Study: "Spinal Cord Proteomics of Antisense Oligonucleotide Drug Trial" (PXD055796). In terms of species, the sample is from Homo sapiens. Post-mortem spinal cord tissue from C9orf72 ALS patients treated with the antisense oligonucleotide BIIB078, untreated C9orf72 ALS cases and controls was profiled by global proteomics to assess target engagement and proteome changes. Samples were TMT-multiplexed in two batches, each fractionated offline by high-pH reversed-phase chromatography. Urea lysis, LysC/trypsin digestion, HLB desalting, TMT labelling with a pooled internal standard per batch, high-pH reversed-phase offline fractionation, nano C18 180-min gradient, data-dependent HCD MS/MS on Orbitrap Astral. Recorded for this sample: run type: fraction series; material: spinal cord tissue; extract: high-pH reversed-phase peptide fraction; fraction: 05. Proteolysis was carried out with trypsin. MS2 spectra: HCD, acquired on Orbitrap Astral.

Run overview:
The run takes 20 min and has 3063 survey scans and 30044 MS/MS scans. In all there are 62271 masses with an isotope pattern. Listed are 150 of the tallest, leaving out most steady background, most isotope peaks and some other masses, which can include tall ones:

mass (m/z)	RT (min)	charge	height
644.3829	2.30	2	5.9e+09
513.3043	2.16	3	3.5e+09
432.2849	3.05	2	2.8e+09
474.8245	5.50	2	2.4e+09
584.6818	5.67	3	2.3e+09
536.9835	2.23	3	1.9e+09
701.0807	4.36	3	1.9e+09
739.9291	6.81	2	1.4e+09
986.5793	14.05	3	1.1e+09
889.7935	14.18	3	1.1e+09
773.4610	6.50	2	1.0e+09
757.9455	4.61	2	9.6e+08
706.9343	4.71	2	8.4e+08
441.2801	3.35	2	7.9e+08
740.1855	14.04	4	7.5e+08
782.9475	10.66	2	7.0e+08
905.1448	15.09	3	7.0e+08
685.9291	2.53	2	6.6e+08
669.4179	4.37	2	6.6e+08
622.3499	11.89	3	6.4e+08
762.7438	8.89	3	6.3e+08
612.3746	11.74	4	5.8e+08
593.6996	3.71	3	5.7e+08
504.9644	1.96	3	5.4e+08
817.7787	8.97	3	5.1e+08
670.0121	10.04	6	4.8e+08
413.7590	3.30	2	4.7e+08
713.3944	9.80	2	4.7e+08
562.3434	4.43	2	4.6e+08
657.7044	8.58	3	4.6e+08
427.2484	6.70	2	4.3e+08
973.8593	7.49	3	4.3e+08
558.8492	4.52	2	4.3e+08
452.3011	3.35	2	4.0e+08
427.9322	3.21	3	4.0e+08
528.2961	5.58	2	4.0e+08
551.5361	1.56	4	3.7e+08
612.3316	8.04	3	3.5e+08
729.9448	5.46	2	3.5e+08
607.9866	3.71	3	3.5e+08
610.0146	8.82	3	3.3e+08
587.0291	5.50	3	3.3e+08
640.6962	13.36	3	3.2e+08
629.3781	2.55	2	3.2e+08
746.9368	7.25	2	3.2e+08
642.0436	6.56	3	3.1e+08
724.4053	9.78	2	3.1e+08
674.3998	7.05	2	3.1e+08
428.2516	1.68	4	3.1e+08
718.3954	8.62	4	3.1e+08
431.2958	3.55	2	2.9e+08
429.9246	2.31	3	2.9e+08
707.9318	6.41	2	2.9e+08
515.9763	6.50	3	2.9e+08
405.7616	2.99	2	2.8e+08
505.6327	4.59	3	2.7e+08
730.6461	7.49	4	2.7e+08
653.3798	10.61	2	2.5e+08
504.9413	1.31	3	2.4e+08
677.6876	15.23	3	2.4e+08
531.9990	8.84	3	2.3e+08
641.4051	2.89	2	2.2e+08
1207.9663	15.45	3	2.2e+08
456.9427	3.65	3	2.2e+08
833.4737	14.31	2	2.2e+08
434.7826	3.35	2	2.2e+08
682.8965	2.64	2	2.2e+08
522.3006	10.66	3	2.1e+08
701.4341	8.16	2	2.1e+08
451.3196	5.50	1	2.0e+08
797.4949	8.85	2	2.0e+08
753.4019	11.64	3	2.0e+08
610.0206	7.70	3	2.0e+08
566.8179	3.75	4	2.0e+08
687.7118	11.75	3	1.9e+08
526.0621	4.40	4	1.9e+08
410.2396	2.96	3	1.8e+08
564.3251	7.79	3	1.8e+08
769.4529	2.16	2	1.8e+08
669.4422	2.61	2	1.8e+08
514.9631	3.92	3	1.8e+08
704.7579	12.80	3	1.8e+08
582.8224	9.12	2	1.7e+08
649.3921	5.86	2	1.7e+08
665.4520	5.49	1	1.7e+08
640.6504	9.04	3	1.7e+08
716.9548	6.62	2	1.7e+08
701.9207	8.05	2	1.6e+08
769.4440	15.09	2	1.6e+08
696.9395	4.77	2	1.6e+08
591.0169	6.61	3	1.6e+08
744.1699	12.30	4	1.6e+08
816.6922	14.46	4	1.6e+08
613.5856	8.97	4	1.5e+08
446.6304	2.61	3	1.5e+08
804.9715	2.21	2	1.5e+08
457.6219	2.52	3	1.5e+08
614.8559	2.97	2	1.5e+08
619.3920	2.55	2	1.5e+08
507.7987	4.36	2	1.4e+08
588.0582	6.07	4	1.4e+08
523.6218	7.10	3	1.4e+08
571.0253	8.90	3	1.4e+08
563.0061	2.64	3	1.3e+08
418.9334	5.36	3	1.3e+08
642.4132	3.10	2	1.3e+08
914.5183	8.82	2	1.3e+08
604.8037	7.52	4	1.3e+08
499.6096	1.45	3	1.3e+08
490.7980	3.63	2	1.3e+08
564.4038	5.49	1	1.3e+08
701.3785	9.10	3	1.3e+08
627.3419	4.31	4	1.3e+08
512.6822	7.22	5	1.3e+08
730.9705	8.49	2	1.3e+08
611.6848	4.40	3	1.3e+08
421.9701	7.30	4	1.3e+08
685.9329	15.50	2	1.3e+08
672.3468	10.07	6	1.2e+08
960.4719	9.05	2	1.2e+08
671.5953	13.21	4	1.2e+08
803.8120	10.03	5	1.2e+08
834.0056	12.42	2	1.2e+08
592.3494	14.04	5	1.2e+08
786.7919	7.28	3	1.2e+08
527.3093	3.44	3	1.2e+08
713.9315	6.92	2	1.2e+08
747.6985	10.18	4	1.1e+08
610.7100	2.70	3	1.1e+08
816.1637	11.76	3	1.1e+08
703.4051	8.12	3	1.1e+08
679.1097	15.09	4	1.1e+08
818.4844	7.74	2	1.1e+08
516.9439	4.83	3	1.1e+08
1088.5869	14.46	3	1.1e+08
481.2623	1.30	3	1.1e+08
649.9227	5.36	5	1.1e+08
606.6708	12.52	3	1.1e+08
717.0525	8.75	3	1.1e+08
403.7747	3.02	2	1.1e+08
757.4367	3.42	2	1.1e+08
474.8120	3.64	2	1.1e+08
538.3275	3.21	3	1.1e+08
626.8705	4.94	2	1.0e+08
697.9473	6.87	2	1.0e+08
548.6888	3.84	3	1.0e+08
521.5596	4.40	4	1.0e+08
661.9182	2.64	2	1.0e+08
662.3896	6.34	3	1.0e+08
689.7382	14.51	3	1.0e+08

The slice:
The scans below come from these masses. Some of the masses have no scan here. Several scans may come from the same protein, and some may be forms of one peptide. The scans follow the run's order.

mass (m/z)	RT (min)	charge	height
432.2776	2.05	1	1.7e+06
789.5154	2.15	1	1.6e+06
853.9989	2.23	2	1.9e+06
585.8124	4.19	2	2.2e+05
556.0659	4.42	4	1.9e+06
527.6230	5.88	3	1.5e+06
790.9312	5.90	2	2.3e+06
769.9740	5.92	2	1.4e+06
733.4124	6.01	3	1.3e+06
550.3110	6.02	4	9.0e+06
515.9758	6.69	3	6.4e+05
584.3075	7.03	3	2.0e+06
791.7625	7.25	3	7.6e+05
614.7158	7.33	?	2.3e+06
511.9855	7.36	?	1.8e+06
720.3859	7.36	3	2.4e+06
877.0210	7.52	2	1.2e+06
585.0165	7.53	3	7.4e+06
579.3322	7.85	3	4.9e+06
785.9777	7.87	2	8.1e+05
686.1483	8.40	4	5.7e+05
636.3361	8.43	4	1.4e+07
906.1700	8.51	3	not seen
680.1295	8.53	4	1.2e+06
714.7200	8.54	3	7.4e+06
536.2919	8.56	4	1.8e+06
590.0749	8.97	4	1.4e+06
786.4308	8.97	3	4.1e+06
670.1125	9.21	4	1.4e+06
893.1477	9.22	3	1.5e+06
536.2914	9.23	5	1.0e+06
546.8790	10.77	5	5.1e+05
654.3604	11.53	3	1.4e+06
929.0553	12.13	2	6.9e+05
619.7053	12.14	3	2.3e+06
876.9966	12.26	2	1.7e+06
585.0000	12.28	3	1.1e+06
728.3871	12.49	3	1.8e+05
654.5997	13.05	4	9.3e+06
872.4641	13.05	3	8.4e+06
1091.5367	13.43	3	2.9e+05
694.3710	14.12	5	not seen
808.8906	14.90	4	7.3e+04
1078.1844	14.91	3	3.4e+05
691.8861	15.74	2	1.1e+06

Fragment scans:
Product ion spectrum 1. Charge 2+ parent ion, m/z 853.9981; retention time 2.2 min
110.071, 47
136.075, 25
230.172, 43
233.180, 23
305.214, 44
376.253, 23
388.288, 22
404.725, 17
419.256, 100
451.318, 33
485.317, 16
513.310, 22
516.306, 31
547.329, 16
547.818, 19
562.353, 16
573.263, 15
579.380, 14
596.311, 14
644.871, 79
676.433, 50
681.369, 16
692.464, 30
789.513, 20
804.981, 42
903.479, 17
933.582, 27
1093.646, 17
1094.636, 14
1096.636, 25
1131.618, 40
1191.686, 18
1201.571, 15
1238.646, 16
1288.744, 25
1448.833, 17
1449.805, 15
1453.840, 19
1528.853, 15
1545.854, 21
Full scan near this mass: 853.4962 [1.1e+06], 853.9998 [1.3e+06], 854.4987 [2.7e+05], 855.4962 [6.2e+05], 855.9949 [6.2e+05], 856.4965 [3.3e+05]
Assignments: 110.07 [immonium H], 136.08 [immonium Y], 305.21 [cleaved tag], 419.26 [b1], 451.32 [y1], 516.31 [b2], 547.33 [y6++], 562.35 [y2-NH3], 579.38 [y2], 692.46 [y3], 1093.65 [y6], 1238.65 [b8-NH3]
Top candidate: (tmtpro)-NPPHTYIQK(tmtpro) with an M+1 precursor - near certain, 99%
Source protein: Formin-like protein 2 (FMNL2, Q96PY5) (or a close relative)

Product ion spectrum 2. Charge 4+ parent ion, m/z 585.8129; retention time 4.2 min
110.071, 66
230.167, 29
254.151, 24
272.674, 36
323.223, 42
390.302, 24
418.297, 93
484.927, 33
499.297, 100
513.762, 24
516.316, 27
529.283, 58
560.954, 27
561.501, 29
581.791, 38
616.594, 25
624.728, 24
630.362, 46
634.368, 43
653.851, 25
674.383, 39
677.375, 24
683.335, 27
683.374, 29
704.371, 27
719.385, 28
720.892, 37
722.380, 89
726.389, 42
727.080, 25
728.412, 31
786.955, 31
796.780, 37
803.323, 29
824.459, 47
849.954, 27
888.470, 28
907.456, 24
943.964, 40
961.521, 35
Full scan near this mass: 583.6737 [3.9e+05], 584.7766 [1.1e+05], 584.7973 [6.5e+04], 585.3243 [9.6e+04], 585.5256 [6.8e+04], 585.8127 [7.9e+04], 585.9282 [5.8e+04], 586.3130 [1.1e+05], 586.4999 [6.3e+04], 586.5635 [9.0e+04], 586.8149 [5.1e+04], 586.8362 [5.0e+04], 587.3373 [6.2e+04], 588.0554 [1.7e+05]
Assignments: 110.07 [immonium H], 390.30 [a1], 418.30 [b1], 499.30 [y4], 581.79 [y9++], 704.37 [b4-H2O], 722.38 [b4], 726.39 [b10++], 824.46 [y7-CH4SO], 961.52 [y8-CH4SO]
Top candidate: (tmtpro)-IC(cam)GSLTLQHHM(ox)LEPVQR with an M+1 precursor - likely, 75%
Source protein: FYVE, RhoGEF and PH domain-containing protein 4 (FGD4, Q96M96), if the peptide is right

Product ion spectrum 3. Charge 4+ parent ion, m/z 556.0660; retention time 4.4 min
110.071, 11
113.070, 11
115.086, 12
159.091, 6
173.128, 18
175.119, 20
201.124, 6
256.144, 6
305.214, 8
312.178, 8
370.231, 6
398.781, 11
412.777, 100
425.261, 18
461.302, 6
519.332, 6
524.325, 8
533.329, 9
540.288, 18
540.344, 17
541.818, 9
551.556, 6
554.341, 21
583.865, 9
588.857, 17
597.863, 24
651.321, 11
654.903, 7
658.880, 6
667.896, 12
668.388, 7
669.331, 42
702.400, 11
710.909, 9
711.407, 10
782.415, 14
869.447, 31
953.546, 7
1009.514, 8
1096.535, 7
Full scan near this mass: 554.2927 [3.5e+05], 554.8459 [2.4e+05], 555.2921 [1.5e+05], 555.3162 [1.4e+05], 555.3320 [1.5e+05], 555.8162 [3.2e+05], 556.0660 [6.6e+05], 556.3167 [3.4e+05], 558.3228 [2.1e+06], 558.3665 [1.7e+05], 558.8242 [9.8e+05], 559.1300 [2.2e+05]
Assignments: 110.07 [immonium H], 159.09 [immonium W], 173.13 [internal SI-CO], 175.12 [y1], 201.12 [internal SI], 305.21 [cleaved tag], 312.18 [y2], 412.78 [b2++], 425.26 [y3], 461.30 [b3++], 540.29 [y4], 554.34 [b4++], 588.86 [b5-H2O++], 597.86 [b5++], 651.32 [y5-H2O], 669.33 [y5], 710.91 [b7-NH3++], 711.41 [b7-NH3++ iso1], 782.42 [y6], 869.45 [y7]
Top candidate: (tmtpro)-SK(tmtpro)PWSRSIEDLHR with an M+2 precursor - very likely, 90%
Source protein: Formin-like protein 2 (FMNL2, Q96PY5)

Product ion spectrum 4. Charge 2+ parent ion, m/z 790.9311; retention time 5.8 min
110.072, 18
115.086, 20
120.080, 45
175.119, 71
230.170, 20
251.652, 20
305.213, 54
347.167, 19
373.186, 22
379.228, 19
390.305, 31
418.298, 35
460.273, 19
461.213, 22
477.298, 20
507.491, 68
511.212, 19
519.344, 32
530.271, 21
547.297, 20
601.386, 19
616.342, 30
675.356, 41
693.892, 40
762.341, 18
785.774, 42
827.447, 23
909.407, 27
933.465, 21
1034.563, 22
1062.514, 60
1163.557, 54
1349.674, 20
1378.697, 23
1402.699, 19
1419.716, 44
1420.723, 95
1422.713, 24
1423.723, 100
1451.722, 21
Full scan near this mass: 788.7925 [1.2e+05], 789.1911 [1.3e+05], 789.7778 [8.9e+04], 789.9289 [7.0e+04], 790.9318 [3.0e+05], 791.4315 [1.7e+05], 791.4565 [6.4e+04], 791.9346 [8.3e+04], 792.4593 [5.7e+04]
Assignments: 120.08 [immonium F], 175.12 [y1], 305.21 [cleaved tag], 373.19 [internal PQF], 390.31 [a1], 418.30 [b1], 519.34 [b2], 530.27 [y4-NH3], 547.30 [y4], 675.36 [y5], 1034.56 [b6], 1062.51 [y8], 1163.56 [y9]
Top candidate: (tmtpro)-LTC(cam)INQPQFR - near certain, 99%
Source protein: Elongation factor 1-gamma (EEF1G, P26641)

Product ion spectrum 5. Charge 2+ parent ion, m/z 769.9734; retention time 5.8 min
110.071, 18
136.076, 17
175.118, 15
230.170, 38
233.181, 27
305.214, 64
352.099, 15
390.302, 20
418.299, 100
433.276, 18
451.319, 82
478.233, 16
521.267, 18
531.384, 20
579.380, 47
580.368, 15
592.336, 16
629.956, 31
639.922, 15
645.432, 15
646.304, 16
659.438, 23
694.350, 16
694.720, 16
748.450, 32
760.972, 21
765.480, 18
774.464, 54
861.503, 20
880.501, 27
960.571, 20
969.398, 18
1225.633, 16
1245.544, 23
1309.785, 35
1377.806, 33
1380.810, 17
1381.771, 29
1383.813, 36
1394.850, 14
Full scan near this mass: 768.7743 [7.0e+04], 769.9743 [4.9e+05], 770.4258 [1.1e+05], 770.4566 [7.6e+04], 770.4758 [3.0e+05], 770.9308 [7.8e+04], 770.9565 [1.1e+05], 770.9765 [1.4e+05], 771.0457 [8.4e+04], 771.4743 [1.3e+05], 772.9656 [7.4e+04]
Assignments: 305.21 [cleaved tag], 390.30 [a1], 418.30 [b1], 451.32 [y1], 531.38 [b2], 579.38 [y2], 659.44 [b3], 748.45 [y4-NH3], 760.97 [p-H2O++], 765.48 [y4], 774.46 [b4], 861.50 [b5], 880.50 [y5], 960.57 [b6]
Top candidate: (tmtpro)-LLQDSVQK(tmtpro) - near certain, 99%
Source protein: NAC-alpha domain-containing protein 1 (NACAD, O15069)

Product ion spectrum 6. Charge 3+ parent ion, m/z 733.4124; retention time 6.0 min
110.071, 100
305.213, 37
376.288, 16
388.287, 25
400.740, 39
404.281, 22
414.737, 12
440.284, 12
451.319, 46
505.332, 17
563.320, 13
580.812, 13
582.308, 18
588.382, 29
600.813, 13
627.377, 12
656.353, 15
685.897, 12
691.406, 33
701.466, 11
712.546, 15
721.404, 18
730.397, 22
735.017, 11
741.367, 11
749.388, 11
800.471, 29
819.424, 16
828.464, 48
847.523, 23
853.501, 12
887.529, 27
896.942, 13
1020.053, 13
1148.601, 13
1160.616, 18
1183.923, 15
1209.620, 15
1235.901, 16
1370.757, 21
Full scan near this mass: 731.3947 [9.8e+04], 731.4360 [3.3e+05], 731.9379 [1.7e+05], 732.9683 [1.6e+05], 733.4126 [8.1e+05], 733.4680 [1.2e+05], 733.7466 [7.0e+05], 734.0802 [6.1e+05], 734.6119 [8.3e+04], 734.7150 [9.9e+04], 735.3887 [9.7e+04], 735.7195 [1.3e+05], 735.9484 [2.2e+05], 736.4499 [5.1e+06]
Assignments: 110.07 [immonium H], 305.21 [cleaved tag], 376.29 [a1], 404.28 [b1], 414.74 [b4++], 451.32 [y1], 505.33 [b2], 563.32 [b7++], 580.81 [y8++], 588.38 [y2], 656.35 [b9++], 685.90 [y10++], 691.41 [b3], 701.47 [y3], 749.39 [b11++], 800.47 [a4], 828.46 [b4], 887.53 [y5], 1160.62 [y8], 1370.76 [y10]
Top candidate: (tmtpro)-VTWHPLSADEGLHK(tmtpro) - near certain, 99%
Source protein: Collagen alpha-1(XIV) chain (COL14A1, Q05707)

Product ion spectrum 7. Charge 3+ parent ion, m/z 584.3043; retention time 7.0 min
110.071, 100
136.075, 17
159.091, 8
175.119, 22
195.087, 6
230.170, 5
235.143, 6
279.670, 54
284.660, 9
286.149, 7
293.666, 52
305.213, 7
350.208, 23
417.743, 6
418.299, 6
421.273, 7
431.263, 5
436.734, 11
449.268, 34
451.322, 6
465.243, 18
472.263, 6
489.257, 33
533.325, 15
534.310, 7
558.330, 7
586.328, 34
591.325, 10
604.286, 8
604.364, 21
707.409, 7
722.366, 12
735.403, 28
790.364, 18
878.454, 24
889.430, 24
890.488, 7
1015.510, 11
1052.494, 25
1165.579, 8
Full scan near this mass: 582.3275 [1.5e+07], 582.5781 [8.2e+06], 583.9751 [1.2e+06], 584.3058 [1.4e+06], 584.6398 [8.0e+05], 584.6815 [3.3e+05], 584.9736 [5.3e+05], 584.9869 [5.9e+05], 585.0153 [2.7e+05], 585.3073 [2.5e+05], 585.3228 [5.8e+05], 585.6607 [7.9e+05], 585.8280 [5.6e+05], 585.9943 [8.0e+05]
Assignments: 110.07 [immonium H], 136.08 [immonium Y], 159.09 [immonium W], 175.12 [y1], 284.66 [b3-H2O++], 286.15 [y2-NH3], 293.67 [b3++], 305.21 [cleaved tag], 350.21 [b4++], 421.27 [a2], 449.27 [b2], 489.26 [y3], 558.33 [a3], 586.33 [b3], 604.29 [y4], 790.36 [y5], 889.43 [y6], 1052.49 [y7], 1165.58 [y8]
Top candidate: (tmtpro)-GSHLYVWDWQR - near certain, 99%
Source protein: Methanethiol oxidase (SELENBP1, Q13228)

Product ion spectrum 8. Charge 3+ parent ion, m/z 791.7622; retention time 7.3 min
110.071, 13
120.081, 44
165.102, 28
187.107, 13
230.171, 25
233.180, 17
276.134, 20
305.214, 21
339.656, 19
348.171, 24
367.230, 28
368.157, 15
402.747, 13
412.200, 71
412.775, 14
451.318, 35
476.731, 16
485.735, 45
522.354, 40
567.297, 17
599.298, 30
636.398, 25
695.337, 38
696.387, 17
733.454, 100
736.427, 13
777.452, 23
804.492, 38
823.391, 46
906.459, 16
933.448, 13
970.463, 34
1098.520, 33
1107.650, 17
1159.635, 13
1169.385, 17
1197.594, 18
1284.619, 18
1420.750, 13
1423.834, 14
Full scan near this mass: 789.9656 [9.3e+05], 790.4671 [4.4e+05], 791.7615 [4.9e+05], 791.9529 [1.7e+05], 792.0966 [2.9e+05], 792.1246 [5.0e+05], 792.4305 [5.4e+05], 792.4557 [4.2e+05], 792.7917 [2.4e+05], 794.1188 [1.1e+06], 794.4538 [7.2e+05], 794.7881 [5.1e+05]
Assignments: 120.08 [immonium F], 187.11 [internal VS], 276.13 [internal QF], 305.21 [cleaved tag], 367.23 [y4++], 402.75 [y5++], 451.32 [y1], 522.35 [y2], 636.40 [y3], 695.34 [b3], 733.45 [y4], 804.49 [y5], 823.39 [b4], 906.46 [b5-CH4SO], 970.46 [b5], 1098.52 [b6], 1197.59 [b7], 1284.62 [b8]
Top candidate: (tmtpro)-NM(ox)EQFQVSVSVAPNAK(tmtpro) - near certain, 99%
Source protein: Inter-alpha-trypsin inhibitor heavy chain H4 (ITIH4, Q14624)

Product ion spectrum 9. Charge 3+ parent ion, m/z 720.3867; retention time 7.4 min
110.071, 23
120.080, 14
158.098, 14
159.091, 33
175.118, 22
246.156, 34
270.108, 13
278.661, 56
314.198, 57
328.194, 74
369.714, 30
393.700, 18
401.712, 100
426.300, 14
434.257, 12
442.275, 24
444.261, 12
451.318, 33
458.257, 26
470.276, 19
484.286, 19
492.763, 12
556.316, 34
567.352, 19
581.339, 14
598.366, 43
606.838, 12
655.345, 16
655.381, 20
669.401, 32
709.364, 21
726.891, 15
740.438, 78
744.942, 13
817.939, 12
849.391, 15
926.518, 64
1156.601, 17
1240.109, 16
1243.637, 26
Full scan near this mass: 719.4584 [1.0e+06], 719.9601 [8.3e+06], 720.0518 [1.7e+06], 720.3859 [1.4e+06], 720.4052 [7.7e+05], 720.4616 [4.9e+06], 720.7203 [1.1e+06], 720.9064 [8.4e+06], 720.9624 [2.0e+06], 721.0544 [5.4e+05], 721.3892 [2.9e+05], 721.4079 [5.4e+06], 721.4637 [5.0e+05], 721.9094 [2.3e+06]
Assignments: 110.07 [immonium H], 159.09 [immonium W], 175.12 [y1], 278.66 [b2++], 328.19 [b3++], 401.71 [b4++], 442.28 [b1], 458.26 [b5++], 484.29 [y4-NH3], 492.76 [b6-H2O++], 556.32 [b2], 581.34 [y5-NH3], 598.37 [y5], 655.38 [b3], 669.40 [y6], 740.44 [y7], 926.52 [y8], 1156.60 [y10], 1243.64 [y11]
Top candidate: (tmtpro)-HNVM(ox)ISTEWAAPNVLR with an M+1 precursor - near certain, 99%
Source protein: Methanethiol oxidase (SELENBP1, Q13228)

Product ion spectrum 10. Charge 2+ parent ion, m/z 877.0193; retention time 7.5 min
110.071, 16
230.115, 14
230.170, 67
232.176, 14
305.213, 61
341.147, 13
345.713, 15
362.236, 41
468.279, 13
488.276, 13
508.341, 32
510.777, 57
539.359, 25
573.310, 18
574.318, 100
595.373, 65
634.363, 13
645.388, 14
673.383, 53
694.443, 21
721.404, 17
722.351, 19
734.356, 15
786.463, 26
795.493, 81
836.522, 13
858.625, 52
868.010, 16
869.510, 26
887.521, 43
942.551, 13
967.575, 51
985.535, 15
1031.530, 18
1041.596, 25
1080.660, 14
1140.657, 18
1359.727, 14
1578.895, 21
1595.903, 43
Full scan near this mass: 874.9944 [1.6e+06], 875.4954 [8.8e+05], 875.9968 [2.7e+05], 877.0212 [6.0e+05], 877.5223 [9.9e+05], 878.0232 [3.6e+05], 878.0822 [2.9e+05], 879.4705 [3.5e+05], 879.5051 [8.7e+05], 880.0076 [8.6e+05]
Assignments: 305.21 [cleaved tag], 362.24 [b1], 508.34 [y2], 574.32 [b3], 595.37 [y3], 645.39 [a4], 673.38 [b4], 694.44 [y4], 786.46 [b5], 795.49 [y5], 868.01 [p-H2O++], 869.51 [b6-H2O], 887.52 [b6], 967.58 [y7], 1041.60 [b8-H2O], 1080.66 [y8], 1140.66 [b9-H2O]
Top candidate: (tmtpro)-GPDVLTATVSGK(tmtpro) - near certain, 99%
Source protein: Inter-alpha-trypsin inhibitor heavy chain H4 (ITIH4, Q14624)

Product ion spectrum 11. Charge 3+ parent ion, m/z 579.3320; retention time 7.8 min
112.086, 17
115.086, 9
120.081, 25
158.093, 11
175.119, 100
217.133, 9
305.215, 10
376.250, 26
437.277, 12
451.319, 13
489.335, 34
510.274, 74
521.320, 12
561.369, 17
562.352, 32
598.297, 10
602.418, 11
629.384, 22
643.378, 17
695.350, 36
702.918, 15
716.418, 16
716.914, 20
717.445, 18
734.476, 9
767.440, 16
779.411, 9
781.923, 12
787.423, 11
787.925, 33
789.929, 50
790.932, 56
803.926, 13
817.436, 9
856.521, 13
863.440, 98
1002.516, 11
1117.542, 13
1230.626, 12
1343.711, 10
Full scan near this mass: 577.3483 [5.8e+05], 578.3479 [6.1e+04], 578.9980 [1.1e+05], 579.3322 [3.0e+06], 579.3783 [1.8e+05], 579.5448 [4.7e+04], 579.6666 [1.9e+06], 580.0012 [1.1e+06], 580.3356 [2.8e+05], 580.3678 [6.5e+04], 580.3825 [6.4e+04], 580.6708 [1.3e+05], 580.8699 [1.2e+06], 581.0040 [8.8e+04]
Assignments: 112.09 [immonium R-NH3], 120.08 [immonium F], 158.09 [y1-NH3], 175.12 [y1], 305.22 [cleaved tag], 376.25 [b1], 437.28 [b5++], 489.34 [b2], 510.27 [y8++], 521.32 [b7++], 598.30 [y4], 602.42 [b3], 643.38 [b9++], 695.35 [y5], 716.91 [b10++], 717.45 [b4], 856.52 [b5-NH3], 863.44 [y7], 1002.52 [y8-NH3], 1117.54 [y9-NH3], 1230.63 [y10-NH3], 1343.71 [y11-NH3]
Top candidate: (tmtpro)-ALIDRPAPFFER - near certain, 99%
Source protein: Band 4.1-like protein 1 (EPB41L1, Q9H4G0)

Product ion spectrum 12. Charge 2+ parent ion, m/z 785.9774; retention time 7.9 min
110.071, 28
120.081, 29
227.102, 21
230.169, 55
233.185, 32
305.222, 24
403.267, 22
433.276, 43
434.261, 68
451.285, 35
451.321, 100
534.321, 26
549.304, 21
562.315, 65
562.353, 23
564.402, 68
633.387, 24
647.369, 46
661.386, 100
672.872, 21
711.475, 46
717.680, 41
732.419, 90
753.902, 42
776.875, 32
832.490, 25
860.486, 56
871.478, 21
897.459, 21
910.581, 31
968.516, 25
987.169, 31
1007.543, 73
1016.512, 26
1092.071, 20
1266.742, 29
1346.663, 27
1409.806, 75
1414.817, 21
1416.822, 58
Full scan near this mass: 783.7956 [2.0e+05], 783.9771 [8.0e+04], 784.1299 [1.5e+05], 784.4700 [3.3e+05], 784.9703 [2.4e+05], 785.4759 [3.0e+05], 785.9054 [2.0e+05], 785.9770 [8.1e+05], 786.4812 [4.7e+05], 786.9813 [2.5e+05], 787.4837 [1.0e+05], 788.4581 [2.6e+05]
Assignments: 120.08 [immonium F], 434.26 [b1], 451.32 [y1], 534.32 [a2], 562.32 [b2], 564.40 [y2], 633.39 [a3], 661.39 [b3], 711.48 [y3], 732.42 [b4], 832.49 [a5], 860.49 [b5], 910.58 [y5], 1007.54 [b6]
Top candidate: (tmtpro)-EQVAQFLK(tmtpro) - near certain, 99%
Source protein: Transgelin (TAGLN, Q01995)

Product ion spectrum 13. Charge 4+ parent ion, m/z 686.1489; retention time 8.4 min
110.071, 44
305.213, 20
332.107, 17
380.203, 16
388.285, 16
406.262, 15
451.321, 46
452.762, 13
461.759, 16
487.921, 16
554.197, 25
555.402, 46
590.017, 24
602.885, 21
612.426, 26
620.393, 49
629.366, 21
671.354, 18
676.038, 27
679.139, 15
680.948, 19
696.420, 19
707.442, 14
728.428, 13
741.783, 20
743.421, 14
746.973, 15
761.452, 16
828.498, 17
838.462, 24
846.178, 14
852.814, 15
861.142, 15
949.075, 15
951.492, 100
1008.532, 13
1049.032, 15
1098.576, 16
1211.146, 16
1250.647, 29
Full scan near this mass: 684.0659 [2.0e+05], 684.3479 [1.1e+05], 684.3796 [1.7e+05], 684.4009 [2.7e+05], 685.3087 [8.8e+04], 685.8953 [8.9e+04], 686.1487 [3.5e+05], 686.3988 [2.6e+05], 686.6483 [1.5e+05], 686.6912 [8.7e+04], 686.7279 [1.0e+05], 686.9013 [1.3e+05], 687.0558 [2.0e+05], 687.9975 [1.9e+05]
Assignments: 110.07 [immonium H], 305.21 [cleaved tag], 332.11 [internal SED], 406.26 [b1], 451.32 [y1], 555.40 [y4++], 612.43 [y5++], 620.39 [b3], 680.95 [y6++], 951.49 [b6], 1250.65 [b9]
Top candidate: (tmtpro)-TITSEDVAEMHNILK(tmtpro)K(tmtpro) - near certain, 99%
Source protein: Phosphatidylinositol 5-phosphate 4-kinase type-2 alpha (PIP4K2A, P48426)

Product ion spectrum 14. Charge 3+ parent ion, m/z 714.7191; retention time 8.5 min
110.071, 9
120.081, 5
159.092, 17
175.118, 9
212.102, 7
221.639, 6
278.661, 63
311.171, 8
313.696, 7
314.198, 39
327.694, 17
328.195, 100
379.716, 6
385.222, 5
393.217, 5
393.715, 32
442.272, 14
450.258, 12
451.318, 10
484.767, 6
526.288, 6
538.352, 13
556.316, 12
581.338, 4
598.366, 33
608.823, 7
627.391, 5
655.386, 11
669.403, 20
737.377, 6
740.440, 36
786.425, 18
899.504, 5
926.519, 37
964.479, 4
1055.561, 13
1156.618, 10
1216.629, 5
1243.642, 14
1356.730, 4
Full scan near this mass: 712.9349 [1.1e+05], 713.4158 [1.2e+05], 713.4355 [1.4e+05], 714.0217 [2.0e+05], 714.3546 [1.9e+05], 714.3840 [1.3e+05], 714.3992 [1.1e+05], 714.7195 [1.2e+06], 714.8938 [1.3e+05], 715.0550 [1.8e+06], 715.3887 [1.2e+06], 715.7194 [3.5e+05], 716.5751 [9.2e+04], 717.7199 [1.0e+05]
Assignments: 110.07 [immonium H], 159.09 [immonium W], 175.12 [y1], 212.10 [internal PN], 221.64 [b1++], 278.66 [b2++], 311.17 [internal PNV], 328.20 [b3++], 393.72 [b4++], 442.27 [b1], 450.26 [b5++], 484.77 [b6-H2O++], 556.32 [b2], 581.34 [y5-NH3], 598.37 [y5], 608.82 [b8++], 627.39 [a3], 655.39 [b3], 669.40 [y6], 737.38 [b10++], 740.44 [y7], 786.43 [b4], 899.50 [b5], 926.52 [y8], 1055.56 [y9], 1156.62 [y10], 1216.63 [b8], 1243.64 [y11], 1356.73 [y12]
Top candidate: (tmtpro)-HNVMISTEWAAPNVLR - near certain, 99%
Source protein: Methanethiol oxidase (SELENBP1, Q13228)

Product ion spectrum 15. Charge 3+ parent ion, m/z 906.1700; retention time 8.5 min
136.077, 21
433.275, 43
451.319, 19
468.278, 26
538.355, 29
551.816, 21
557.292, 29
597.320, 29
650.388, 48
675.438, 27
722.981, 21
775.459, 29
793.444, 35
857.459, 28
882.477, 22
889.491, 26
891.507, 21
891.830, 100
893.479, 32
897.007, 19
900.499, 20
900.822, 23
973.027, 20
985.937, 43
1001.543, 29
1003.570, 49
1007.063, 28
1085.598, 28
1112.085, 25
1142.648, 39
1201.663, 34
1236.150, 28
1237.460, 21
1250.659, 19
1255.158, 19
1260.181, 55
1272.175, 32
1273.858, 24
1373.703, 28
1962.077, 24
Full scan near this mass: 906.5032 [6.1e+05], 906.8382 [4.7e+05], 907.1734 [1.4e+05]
Assignments: 433.28 [b1], 451.32 [y1], 538.36 [y2], 775.46 [b5], 1003.57 [b7], 1142.65 [b8-NH3]
Top candidate: (tmtpro)-QASALIDRPAPFFERSSSK(tmtpro) with an M+1 precursor - likely, 75%
Source protein: Band 4.1-like protein 1 (EPB41L1, Q9H4G0), if the peptide is right

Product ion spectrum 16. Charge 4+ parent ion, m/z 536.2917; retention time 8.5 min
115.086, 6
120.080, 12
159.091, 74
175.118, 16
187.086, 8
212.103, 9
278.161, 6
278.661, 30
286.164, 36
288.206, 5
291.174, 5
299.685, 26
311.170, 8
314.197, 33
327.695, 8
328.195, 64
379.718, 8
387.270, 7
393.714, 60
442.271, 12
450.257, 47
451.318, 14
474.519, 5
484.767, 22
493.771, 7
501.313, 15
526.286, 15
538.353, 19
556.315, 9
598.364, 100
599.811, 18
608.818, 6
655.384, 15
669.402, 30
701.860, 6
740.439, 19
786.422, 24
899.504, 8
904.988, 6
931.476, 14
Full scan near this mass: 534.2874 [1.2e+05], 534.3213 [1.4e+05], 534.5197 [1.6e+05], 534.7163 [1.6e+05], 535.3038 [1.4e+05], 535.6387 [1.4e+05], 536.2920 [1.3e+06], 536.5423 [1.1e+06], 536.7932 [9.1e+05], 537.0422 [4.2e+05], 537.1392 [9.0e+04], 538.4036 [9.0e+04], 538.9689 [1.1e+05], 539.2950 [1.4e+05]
Same neutral mass as scan 14, at another charge and at about the same time. Shared peaks include scan 14's b4++, b5, b5++, b8++, y1, y5, y6 and y7.
Assignments: 159.09 [immonium W], 175.12 [y1], 212.10 [internal PN], 278.66 [b2++], 291.17 [y5-NH3++], 299.69 [y5++], 311.17 [internal PNV], 328.20 [b3++], 387.27 [y3], 393.71 [b4++], 442.27 [b1], 450.26 [b5++], 484.77 [b6-H2O++], 493.77 [b6++], 501.31 [y4], 556.32 [b2], 598.36 [y5], 599.81 [b8-H2O++], 608.82 [b8++], 655.38 [b3], 669.40 [y6], 701.86 [b9++], 740.44 [y7], 786.42 [b4], 899.50 [b5]
Top candidate: (tmtpro)-HNVMISTEWAAPNVLR - near certain, 99%
Source protein: Methanethiol oxidase (SELENBP1, Q13228)

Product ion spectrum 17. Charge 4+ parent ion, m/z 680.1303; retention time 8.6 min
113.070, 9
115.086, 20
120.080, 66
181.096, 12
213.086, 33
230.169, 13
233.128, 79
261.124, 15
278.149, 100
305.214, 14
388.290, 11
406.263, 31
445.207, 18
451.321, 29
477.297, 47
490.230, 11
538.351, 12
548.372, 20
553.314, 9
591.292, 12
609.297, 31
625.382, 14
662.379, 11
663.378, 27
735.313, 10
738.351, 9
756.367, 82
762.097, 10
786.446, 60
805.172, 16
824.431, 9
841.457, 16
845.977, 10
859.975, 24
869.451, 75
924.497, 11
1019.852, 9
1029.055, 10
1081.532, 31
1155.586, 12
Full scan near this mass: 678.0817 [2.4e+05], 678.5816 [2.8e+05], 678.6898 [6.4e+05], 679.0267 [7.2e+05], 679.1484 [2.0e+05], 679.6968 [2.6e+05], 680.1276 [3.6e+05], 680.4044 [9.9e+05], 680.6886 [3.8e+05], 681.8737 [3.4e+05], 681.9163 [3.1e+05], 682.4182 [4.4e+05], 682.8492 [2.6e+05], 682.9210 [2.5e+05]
Assignments: 120.08 [immonium F], 305.21 [cleaved tag], 451.32 [y1], 538.35 [y2], 625.38 [y3], 662.38 [b4], 663.38 [b4 iso1], 786.45 [b12++], 859.98 [b13++], 924.50 [b14++]
Top candidate: (tmtpro)-QASALIDRPAPFFERSSSK(tmtpro) with an M+2 precursor - likely, 70%
Source protein: Band 4.1-like protein 1 (EPB41L1, Q9H4G0), if the peptide is right

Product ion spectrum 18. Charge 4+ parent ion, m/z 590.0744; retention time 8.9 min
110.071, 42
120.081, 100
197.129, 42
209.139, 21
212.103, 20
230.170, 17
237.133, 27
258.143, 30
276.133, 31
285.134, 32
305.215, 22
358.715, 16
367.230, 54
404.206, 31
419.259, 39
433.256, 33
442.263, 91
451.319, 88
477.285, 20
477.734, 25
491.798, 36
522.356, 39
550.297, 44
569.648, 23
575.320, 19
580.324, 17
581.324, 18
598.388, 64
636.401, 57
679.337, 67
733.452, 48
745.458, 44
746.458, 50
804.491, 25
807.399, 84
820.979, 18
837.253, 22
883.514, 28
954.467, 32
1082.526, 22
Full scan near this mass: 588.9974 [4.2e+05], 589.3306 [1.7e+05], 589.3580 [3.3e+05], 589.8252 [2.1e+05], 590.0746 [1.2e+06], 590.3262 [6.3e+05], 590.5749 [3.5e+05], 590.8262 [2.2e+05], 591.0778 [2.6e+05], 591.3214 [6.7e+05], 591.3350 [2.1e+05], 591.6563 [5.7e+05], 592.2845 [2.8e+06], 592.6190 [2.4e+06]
Against scan 8, the neutral mass is about 16.00 Da lighter. Recurring here: that scan's y1, y2, y3, y4, y4++ and y5. Shifted by that mass: scan 8's b3 to 679.34, b4 to 807.40, b5 to 954.47, b6 to 1082.53.
Assignments: 120.08 [immonium F], 212.10 [internal PN], 258.14 [internal SVA], 276.13 [internal QF], 305.22 [cleaved tag], 358.72 [y4-NH3++], 367.23 [y4++], 419.26 [b1], 451.32 [y1], 522.36 [y2], 550.30 [b2], 636.40 [y3], 679.34 [b3], 733.45 [y4], 804.49 [y5], 807.40 [b4], 954.47 [b5], 1082.53 [b6]
Top candidate: (tmtpro)-NMEQFQVSVSVAPNAK(tmtpro) - near certain, 99%
Source protein: Inter-alpha-trypsin inhibitor heavy chain H4 (ITIH4, Q14624)

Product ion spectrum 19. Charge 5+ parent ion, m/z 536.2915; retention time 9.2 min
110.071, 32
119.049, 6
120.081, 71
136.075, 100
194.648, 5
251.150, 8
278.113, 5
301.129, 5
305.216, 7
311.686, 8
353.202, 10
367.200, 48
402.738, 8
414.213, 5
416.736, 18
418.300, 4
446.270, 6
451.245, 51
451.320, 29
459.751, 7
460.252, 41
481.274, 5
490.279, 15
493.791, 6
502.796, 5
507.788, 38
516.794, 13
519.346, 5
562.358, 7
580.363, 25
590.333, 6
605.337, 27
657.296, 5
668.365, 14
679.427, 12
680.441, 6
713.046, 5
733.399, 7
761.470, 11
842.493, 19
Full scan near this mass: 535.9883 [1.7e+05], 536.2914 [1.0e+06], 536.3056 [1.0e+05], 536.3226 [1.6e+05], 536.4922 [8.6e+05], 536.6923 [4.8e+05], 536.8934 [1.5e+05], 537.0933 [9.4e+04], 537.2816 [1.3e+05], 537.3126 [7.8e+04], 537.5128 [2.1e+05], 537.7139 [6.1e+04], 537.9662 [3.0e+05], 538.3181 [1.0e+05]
Assignments: 110.07 [immonium H], 120.08 [immonium F], 136.08 [immonium Y], 251.15 [internal LH], 278.11 [internal YN], 301.13 [internal HY], 305.22 [cleaved tag], 367.20 [b3++], 414.21 [internal LHY], 416.74 [b4++], 451.25 [b5-H2O++], 451.32 [y1], 460.25 [b5++], 481.27 [y5-H2O++], 490.28 [y5++], 507.79 [b6-H2O++], 516.79 [b6++], 580.36 [y2], 590.33 [b7++], 605.34 [b2], 668.37 [y8++], 679.43 [y3], 733.40 [b3], 842.49 [y4]
Top candidate: (tmtpro)-YHQVSLFYNELHYVEK(tmtpro) - near certain, 99%
Source protein: Formin-like protein 2 (FMNL2, Q96PY5)

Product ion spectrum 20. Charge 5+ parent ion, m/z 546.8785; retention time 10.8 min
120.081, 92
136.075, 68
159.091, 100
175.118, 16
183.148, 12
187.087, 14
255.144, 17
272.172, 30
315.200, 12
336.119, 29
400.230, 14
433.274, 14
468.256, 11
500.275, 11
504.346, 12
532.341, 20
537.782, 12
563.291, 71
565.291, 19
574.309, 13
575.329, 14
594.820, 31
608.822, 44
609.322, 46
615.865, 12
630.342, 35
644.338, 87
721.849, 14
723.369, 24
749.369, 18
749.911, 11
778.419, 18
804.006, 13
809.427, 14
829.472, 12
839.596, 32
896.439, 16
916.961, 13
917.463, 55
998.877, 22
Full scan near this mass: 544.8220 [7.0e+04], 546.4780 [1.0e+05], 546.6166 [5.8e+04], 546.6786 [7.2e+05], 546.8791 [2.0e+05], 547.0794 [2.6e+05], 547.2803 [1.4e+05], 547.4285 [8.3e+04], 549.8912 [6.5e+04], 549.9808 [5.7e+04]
Assignments: 120.08 [immonium F], 136.08 [immonium Y], 159.09 [immonium W], 175.12 [y1], 255.14 [y2-NH3], 272.17 [y2], 336.12 [internal GYD], 400.23 [y3], 563.29 [y4], 608.82 [b9++], 609.32 [b9++ iso1], 644.34 [b10++], 749.37 [y5], 896.44 [y6], 916.96 [b15++], 917.46 [b15++ iso1]
Top candidate: (tmtpro)-GTWERPGGAAPLGYDFWYQPR with an M+2 precursor - very likely, 90%
Source protein: Methanethiol oxidase (SELENBP1, Q13228)

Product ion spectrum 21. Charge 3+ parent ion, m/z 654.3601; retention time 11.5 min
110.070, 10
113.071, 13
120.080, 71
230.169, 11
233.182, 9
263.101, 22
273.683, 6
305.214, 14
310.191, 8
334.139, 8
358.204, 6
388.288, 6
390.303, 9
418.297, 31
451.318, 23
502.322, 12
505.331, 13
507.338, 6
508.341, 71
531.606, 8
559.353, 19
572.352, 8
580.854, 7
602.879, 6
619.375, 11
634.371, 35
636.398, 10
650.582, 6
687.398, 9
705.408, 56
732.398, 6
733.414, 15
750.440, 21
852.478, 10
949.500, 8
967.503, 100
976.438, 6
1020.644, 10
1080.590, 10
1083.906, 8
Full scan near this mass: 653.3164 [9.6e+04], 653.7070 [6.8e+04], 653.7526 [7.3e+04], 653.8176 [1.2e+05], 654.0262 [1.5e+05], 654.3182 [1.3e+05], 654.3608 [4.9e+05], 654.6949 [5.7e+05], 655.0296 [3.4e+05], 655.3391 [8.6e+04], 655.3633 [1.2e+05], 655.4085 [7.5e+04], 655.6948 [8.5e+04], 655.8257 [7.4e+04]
Assignments: 120.08 [immonium F], 263.10 [internal FD], 305.21 [cleaved tag], 310.19 [y3-NH3++], 334.14 [internal AFD], 390.30 [a1], 418.30 [b1], 451.32 [y1], 505.33 [b2], 508.34 [y2], 619.38 [y3-NH3], 634.37 [b3], 636.40 [y3], 687.40 [b4-H2O], 705.41 [b4], 733.41 [y4-NH3], 750.44 [y4], 852.48 [b5], 949.50 [b6-H2O], 967.50 [b6], 1080.59 [b7]
Top candidate: (tmtpro)-ISEAFDLMNQGK(tmtpro) - near certain, 99%
Source protein: All-trans-retinol dehydrogenase [NAD(+)] ADH4 (ADH4, P08319)

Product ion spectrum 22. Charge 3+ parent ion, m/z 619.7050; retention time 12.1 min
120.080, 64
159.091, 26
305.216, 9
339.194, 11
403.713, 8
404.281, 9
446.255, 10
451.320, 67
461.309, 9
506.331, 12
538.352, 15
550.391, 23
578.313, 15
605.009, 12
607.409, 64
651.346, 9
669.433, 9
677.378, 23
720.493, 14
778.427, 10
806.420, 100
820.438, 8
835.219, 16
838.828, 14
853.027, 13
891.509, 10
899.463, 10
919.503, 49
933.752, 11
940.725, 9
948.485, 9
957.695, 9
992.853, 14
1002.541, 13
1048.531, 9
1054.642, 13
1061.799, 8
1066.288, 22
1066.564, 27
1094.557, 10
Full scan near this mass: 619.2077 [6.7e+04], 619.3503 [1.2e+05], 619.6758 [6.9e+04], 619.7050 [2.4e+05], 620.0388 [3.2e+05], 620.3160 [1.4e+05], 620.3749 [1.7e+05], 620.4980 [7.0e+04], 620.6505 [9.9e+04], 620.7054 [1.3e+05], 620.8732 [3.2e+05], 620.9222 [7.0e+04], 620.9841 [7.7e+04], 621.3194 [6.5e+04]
Assignments: 120.08 [immonium F], 305.22 [cleaved tag], 451.32 [y1], 550.39 [y2], 578.31 [b3], 607.41 [y3], 677.38 [b4], 720.49 [y4], 778.43 [a5], 806.42 [b5], 891.51 [a6], 919.50 [b6], 1066.56 [b7]
Top candidate: (tmtpro)-ESGVELFAIGVK(tmtpro) - near certain, 99%
Source protein: Collagen alpha-1(XIV) chain (COL14A1, Q05707)

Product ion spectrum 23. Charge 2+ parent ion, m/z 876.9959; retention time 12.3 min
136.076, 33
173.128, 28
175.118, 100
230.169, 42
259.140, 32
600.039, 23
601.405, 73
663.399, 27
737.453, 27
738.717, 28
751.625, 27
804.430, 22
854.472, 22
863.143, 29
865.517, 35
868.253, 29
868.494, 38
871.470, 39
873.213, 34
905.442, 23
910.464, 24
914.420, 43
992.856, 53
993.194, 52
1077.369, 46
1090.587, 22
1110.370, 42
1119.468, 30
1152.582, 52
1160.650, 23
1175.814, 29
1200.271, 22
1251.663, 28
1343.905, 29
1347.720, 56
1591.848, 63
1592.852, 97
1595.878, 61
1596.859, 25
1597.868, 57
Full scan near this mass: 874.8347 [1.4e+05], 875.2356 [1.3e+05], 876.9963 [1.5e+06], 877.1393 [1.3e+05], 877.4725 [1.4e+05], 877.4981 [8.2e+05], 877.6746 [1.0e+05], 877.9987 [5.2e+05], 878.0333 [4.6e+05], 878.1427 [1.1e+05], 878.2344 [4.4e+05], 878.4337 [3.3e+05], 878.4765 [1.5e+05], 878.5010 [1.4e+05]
Assignments: 175.12 [y1], 259.14 [y2-NH3], 601.41 [y5], 663.40 [b4], 868.49 [p-NH3++], 910.46 [b6], 1090.59 [y9], 1152.58 [b8], 1251.66 [b9], 1347.72 [y12]
Top candidate: (tmtpro)-TGSLC(cam)SLEVLITR - near certain, 99%
Source protein: Trafficking protein particle complex subunit 10 (TRAPPC10, P48553)

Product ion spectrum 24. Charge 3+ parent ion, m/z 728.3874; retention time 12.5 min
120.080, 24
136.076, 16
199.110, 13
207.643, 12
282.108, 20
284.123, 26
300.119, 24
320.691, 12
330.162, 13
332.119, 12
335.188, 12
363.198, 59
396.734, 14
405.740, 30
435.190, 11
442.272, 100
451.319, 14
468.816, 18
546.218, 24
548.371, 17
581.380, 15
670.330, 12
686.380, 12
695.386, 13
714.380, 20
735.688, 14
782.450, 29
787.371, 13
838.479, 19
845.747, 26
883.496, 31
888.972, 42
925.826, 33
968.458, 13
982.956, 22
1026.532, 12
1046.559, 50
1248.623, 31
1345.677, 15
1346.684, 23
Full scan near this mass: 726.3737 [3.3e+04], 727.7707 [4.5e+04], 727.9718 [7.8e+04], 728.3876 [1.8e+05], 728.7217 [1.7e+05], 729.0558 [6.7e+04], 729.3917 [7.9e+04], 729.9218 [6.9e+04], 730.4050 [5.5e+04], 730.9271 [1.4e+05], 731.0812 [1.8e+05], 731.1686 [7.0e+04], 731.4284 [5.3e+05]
Assignments: 120.08 [immonium F], 136.08 [immonium Y], 282.11 [internal PSD-H2O], 284.12 [internal PEG], 300.12 [internal PSD], 335.19 [y5++], 363.20 [b4++], 442.27 [b1], 782.45 [y6], 838.48 [b5], 883.50 [y7], 1046.56 [y8], 1248.62 [y10], 1345.68 [y11], 1346.68 [y11 iso1]
Top candidate: (tmtpro)-HPEGLPSDYTISFLFR - near certain, 99%
Source protein: Collagen alpha-1(XIV) chain (COL14A1, Q05707)

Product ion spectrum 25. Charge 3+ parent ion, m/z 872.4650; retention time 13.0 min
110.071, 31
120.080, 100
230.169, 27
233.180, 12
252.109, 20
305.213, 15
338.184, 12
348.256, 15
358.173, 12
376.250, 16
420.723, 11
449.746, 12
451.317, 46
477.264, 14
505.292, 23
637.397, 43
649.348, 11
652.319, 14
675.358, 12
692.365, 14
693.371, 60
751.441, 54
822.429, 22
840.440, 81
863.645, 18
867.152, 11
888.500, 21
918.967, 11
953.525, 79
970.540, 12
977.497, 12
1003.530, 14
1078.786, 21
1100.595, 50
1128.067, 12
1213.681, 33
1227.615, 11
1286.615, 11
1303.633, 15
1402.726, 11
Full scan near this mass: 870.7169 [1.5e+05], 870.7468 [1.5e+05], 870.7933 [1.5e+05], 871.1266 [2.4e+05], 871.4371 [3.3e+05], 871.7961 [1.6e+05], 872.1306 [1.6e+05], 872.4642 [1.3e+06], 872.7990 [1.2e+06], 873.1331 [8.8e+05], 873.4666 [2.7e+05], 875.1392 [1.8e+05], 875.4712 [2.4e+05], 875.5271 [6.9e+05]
Assignments: 110.07 [immonium H], 120.08 [immonium F], 252.11 [internal HN], 305.21 [cleaved tag], 348.26 [a1], 376.25 [b1], 451.32 [y1], 505.29 [b2], 637.40 [y2], 652.32 [y8++], 675.36 [b4-H2O], 693.37 [b4], 751.44 [y3], 822.43 [b5-H2O], 840.44 [b5], 888.50 [y4], 953.53 [b6], 1003.53 [y5], 1100.60 [b7], 1213.68 [b8], 1286.62 [y8-NH3], 1303.63 [y8]
Top candidate: (tmtpro)-AESTFLFLVGQDDHNWK(tmtpro) - near certain, 99%
Source protein: Acyl-coenzyme A thioesterase 1 (ACOT1, Q86TX2) (or a close relative)

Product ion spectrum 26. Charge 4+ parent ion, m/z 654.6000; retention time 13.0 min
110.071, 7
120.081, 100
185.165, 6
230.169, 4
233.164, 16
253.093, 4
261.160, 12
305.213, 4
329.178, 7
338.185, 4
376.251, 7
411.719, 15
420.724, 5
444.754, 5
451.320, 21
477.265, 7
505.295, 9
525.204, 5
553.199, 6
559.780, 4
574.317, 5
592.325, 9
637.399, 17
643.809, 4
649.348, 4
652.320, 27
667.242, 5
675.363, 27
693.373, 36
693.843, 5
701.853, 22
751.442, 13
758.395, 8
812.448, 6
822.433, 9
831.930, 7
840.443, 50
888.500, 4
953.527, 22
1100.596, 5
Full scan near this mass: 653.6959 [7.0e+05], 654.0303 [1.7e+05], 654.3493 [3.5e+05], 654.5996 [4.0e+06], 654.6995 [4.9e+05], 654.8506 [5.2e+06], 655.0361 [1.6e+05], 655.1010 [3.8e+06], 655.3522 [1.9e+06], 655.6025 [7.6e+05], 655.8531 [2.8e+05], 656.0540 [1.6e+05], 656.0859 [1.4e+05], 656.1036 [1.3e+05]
Same neutral mass as scan 25, at another charge and at about the same time. The peaks in common include scan 25's b5, b6, b7, y1, y2, y3, y4 and y8++.
Assignments: 110.07 [immonium H], 120.08 [immonium F], 233.16 [internal FL-CO], 253.09 [internal DH], 261.16 [internal FL], 305.21 [cleaved tag], 376.25 [b1], 444.75 [y4++], 451.32 [y1], 505.30 [b2], 559.78 [y6++], 574.32 [b3-H2O], 592.33 [b3], 637.40 [y2], 643.81 [y8-NH3++], 652.32 [y8++], 675.36 [y14+++], 693.37 [b4], 701.85 [y9++], 751.44 [y3], 758.40 [y10++], 812.45 [a5], 822.43 [b5-H2O], 831.93 [y11++], 840.44 [b5], 888.50 [y4], 953.53 [b6], 1100.60 [b7]
Top candidate: (tmtpro)-AESTFLFLVGQDDHNWK(tmtpro) - near certain, 99%
Source protein: Acyl-coenzyme A thioesterase 1 (ACOT1, Q86TX2) (or a close relative)

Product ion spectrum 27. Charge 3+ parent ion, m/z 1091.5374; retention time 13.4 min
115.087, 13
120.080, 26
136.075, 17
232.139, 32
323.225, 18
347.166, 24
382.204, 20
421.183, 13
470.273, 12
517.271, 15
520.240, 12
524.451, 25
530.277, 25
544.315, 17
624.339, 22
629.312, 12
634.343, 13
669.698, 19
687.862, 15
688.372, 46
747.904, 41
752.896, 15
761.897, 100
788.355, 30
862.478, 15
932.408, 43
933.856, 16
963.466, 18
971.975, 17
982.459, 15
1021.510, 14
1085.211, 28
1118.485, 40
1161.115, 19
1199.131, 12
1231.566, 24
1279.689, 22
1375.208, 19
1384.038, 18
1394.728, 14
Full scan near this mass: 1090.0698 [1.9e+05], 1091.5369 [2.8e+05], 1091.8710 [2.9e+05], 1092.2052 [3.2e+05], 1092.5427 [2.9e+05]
Assignments: 120.08 [immonium F], 136.08 [immonium Y], 232.14 [y2], 347.17 [y3], 382.20 [b4++], 520.24 [internal YQEV], 530.28 [b8-H2O++], 624.34 [b10++], 688.37 [b11++], 752.90 [b12-H2O++], 761.90 [b12++], 788.36 [y8], 862.48 [b5], 932.41 [y10], 963.47 [b15-NH3++], 971.98 [b15++], 1021.51 [b16++], 1118.49 [y11], 1231.57 [y12]
Top candidate: (tmtpro)-FSSHVGGTLGQFYQEVLWGSPAASDDGR - very likely, 90%
Source protein: Inter-alpha-trypsin inhibitor heavy chain H4 (ITIH4, Q14624)

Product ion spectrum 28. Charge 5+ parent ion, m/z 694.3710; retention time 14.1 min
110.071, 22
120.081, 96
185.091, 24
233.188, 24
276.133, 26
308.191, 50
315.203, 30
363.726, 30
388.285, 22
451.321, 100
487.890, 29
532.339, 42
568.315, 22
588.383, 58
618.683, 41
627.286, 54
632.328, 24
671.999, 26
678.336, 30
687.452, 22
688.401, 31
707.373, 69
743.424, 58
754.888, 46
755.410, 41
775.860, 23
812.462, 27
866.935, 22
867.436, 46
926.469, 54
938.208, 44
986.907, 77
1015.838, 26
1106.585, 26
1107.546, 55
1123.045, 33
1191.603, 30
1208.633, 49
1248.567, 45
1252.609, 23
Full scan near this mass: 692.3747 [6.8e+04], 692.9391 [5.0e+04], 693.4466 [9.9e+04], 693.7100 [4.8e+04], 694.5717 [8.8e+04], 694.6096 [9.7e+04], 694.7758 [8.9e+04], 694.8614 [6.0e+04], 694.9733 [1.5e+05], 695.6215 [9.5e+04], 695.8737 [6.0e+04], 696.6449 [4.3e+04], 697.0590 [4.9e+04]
Assignments: 110.07 [immonium H], 120.08 [immonium F], 276.13 [internal AGF], 451.32 [y1], 588.38 [y2], 687.45 [y3], 707.37 [b10++], 866.94 [b13++], 867.44 [b13++ iso1], 1106.59 [b7], 1252.61 [b20-NH3++]
Top candidate: (tmtpro)-ISQAC(cam)ELHVAGFDFEVLNEGFLVHK(tmtpro) - very likely, 90%
Source protein: Beta-1,4-glucuronyltransferase 1 (B4GAT1, O43505)

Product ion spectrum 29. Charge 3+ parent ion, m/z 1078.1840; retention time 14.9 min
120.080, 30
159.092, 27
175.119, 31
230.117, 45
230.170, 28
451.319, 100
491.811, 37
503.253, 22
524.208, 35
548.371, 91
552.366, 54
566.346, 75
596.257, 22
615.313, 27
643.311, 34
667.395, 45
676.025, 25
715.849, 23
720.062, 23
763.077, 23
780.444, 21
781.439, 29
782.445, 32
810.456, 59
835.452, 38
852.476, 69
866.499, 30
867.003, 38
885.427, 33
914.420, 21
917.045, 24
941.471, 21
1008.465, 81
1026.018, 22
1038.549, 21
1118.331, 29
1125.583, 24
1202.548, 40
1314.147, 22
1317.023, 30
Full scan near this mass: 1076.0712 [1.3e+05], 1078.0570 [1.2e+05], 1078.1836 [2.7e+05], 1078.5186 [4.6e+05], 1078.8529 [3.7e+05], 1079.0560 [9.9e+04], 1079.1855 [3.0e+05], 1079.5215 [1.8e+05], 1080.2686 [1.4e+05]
Assignments: 120.08 [immonium F], 159.09 [immonium W], 451.32 [y1], 524.21 [b7-NH3], 566.35 [y2], 667.40 [y3], 781.44 [y4], 835.45 [y5-NH3], 852.48 [y5], 1038.55 [y6], 1125.58 [y7]
Top candidate: GPGGNSAPFQLQMFDIVC(cam)STSWANTDK(tmtpro) - very likely, 90%
Source protein: Collagen alpha-1(XIV) chain (COL14A1, Q05707)

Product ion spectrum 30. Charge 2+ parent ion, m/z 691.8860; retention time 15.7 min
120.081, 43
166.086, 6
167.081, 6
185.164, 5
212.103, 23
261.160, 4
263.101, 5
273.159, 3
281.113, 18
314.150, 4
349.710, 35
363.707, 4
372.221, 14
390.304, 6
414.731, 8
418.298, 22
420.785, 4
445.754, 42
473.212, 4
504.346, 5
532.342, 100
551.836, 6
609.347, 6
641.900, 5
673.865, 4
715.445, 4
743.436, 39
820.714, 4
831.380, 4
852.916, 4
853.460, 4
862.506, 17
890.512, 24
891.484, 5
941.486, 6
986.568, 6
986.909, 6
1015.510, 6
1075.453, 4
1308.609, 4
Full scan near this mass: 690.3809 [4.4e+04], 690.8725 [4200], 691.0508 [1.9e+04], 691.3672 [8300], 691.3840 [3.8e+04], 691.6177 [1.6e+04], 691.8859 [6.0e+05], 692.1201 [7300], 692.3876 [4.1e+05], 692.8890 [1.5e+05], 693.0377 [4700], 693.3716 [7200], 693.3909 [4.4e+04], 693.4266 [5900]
Assignments: 120.08 [immonium F], 166.09 [y1], 212.10 [internal NP], 261.16 [internal FL], 263.10 [y2-H2O], 281.11 [y2], 390.30 [a1], 418.30 [b1], 473.21 [internal NPNF], 504.35 [a2], 532.34 [b2], 715.45 [a4], 743.44 [b4], 862.51 [a5], 890.51 [b5], 986.57 [b6-NH3]
Top candidate: (tmtpro)-LNPNFLVDF - near certain, 99%
Source protein: Methanethiol oxidase (SELENBP1, Q13228)

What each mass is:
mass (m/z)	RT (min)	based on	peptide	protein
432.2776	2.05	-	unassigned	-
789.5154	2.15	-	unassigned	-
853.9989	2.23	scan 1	(tmtpro)-NPPHTYIQK(tmtpro) with an M+1 precursor	FMNL2 (or a close relative)
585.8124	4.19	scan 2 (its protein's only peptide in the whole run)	(tmtpro)-IC(cam)GSLTLQHHM(ox)LEPVQR with an M+1 precursor (uncertain)	FGD4, if the peptide is right (rests on one peptide)
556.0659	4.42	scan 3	(tmtpro)-SK(tmtpro)PWSRSIEDLHR with an M+2 precursor	FMNL2
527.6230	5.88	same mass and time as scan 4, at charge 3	(tmtpro)-LTC(cam)INQPQFR	EEF1G
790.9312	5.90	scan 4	(tmtpro)-LTC(cam)INQPQFR	EEF1G
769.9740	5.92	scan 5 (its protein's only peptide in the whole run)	(tmtpro)-LLQDSVQK(tmtpro)	NACAD (rests on one peptide)
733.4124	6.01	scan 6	(tmtpro)-VTWHPLSADEGLHK(tmtpro)	COL14A1
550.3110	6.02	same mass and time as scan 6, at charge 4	(tmtpro)-VTWHPLSADEGLHK(tmtpro)	COL14A1
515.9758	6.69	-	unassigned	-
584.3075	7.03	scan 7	(tmtpro)-GSHLYVWDWQR	SELENBP1
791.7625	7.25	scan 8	(tmtpro)-NM(ox)EQFQVSVSVAPNAK(tmtpro)	ITIH4
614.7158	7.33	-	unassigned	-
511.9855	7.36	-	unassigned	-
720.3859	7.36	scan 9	(tmtpro)-HNVM(ox)ISTEWAAPNVLR with an M+1 precursor	SELENBP1
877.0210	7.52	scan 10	(tmtpro)-GPDVLTATVSGK(tmtpro)	ITIH4
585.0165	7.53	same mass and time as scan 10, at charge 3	(tmtpro)-GPDVLTATVSGK(tmtpro)	ITIH4
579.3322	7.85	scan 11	(tmtpro)-ALIDRPAPFFER	EPB41L1
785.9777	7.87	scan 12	(tmtpro)-EQVAQFLK(tmtpro)	TAGLN
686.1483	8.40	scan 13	(tmtpro)-TITSEDVAEMHNILK(tmtpro)K(tmtpro)	PIP4K2A
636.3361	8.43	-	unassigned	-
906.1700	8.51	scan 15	(tmtpro)-QASALIDRPAPFFERSSSK(tmtpro) with an M+1 precursor (uncertain)	EPB41L1, if the peptide is right
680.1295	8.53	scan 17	(tmtpro)-QASALIDRPAPFFERSSSK(tmtpro) with an M+2 precursor (uncertain)	EPB41L1, if the peptide is right
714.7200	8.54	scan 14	(tmtpro)-HNVMISTEWAAPNVLR	SELENBP1
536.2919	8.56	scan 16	(tmtpro)-HNVMISTEWAAPNVLR	SELENBP1
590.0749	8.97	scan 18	(tmtpro)-NMEQFQVSVSVAPNAK(tmtpro)	ITIH4
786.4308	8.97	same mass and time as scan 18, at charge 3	(tmtpro)-NMEQFQVSVSVAPNAK(tmtpro)	ITIH4
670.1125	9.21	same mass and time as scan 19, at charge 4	(tmtpro)-YHQVSLFYNELHYVEK(tmtpro)	FMNL2
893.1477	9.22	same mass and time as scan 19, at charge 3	(tmtpro)-YHQVSLFYNELHYVEK(tmtpro)	FMNL2
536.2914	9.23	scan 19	(tmtpro)-YHQVSLFYNELHYVEK(tmtpro)	FMNL2
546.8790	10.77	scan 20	(tmtpro)-GTWERPGGAAPLGYDFWYQPR with an M+2 precursor	SELENBP1
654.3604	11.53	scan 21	(tmtpro)-ISEAFDLMNQGK(tmtpro)	ADH4
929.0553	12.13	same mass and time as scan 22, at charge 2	(tmtpro)-ESGVELFAIGVK(tmtpro)	COL14A1
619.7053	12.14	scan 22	(tmtpro)-ESGVELFAIGVK(tmtpro)	COL14A1
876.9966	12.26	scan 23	(tmtpro)-TGSLC(cam)SLEVLITR	TRAPPC10
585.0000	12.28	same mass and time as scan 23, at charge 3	(tmtpro)-TGSLC(cam)SLEVLITR	TRAPPC10
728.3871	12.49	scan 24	(tmtpro)-HPEGLPSDYTISFLFR	COL14A1
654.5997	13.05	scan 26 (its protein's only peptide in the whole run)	(tmtpro)-AESTFLFLVGQDDHNWK(tmtpro)	ACOT1 (or a close relative) (rests on one peptide)
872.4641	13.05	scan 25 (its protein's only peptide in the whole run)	(tmtpro)-AESTFLFLVGQDDHNWK(tmtpro)	ACOT1 (or a close relative) (rests on one peptide)
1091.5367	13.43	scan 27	(tmtpro)-FSSHVGGTLGQFYQEVLWGSPAASDDGR	ITIH4
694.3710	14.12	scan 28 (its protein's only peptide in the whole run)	(tmtpro)-ISQAC(cam)ELHVAGFDFEVLNEGFLVHK(tmtpro)	B4GAT1 (rests on one peptide)
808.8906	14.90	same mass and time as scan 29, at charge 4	GPGGNSAPFQLQMFDIVC(cam)STSWANTDK(tmtpro)	COL14A1
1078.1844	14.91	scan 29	GPGGNSAPFQLQMFDIVC(cam)STSWANTDK(tmtpro)	COL14A1
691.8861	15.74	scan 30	(tmtpro)-LNPNFLVDF	SELENBP1

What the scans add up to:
- Scans 1, 3 and 19: 3 peptides of Formin-like protein 2 (FMNL2, Q96PY5). These scans cover residues 74-82, 165-177 and 875-890 of its 1086 residues. 1 of the peptides could also come from a close relative.
- Scans 6, 22, 24 and 29: 4 peptides of Collagen alpha-1(XIV) chain (COL14A1, Q05707). These scans cover residues 284-295, 642-655, 1278-1293 and 1405-1431 of its 1796 residues.
- Scans 7, 9, 14, 16, 20 and 30: 4 peptides of Methanethiol oxidase (SELENBP1, Q13228). These scans cover residues 175-211, 225-235 and 438-446 of its 472 residues.
- Scans 8, 10, 18 and 27: 3 peptides of Inter-alpha-trypsin inhibitor heavy chain H4 (ITIH4, Q14624). These scans cover residues 124-139, 501-512 and 867-894 of its 930 residues.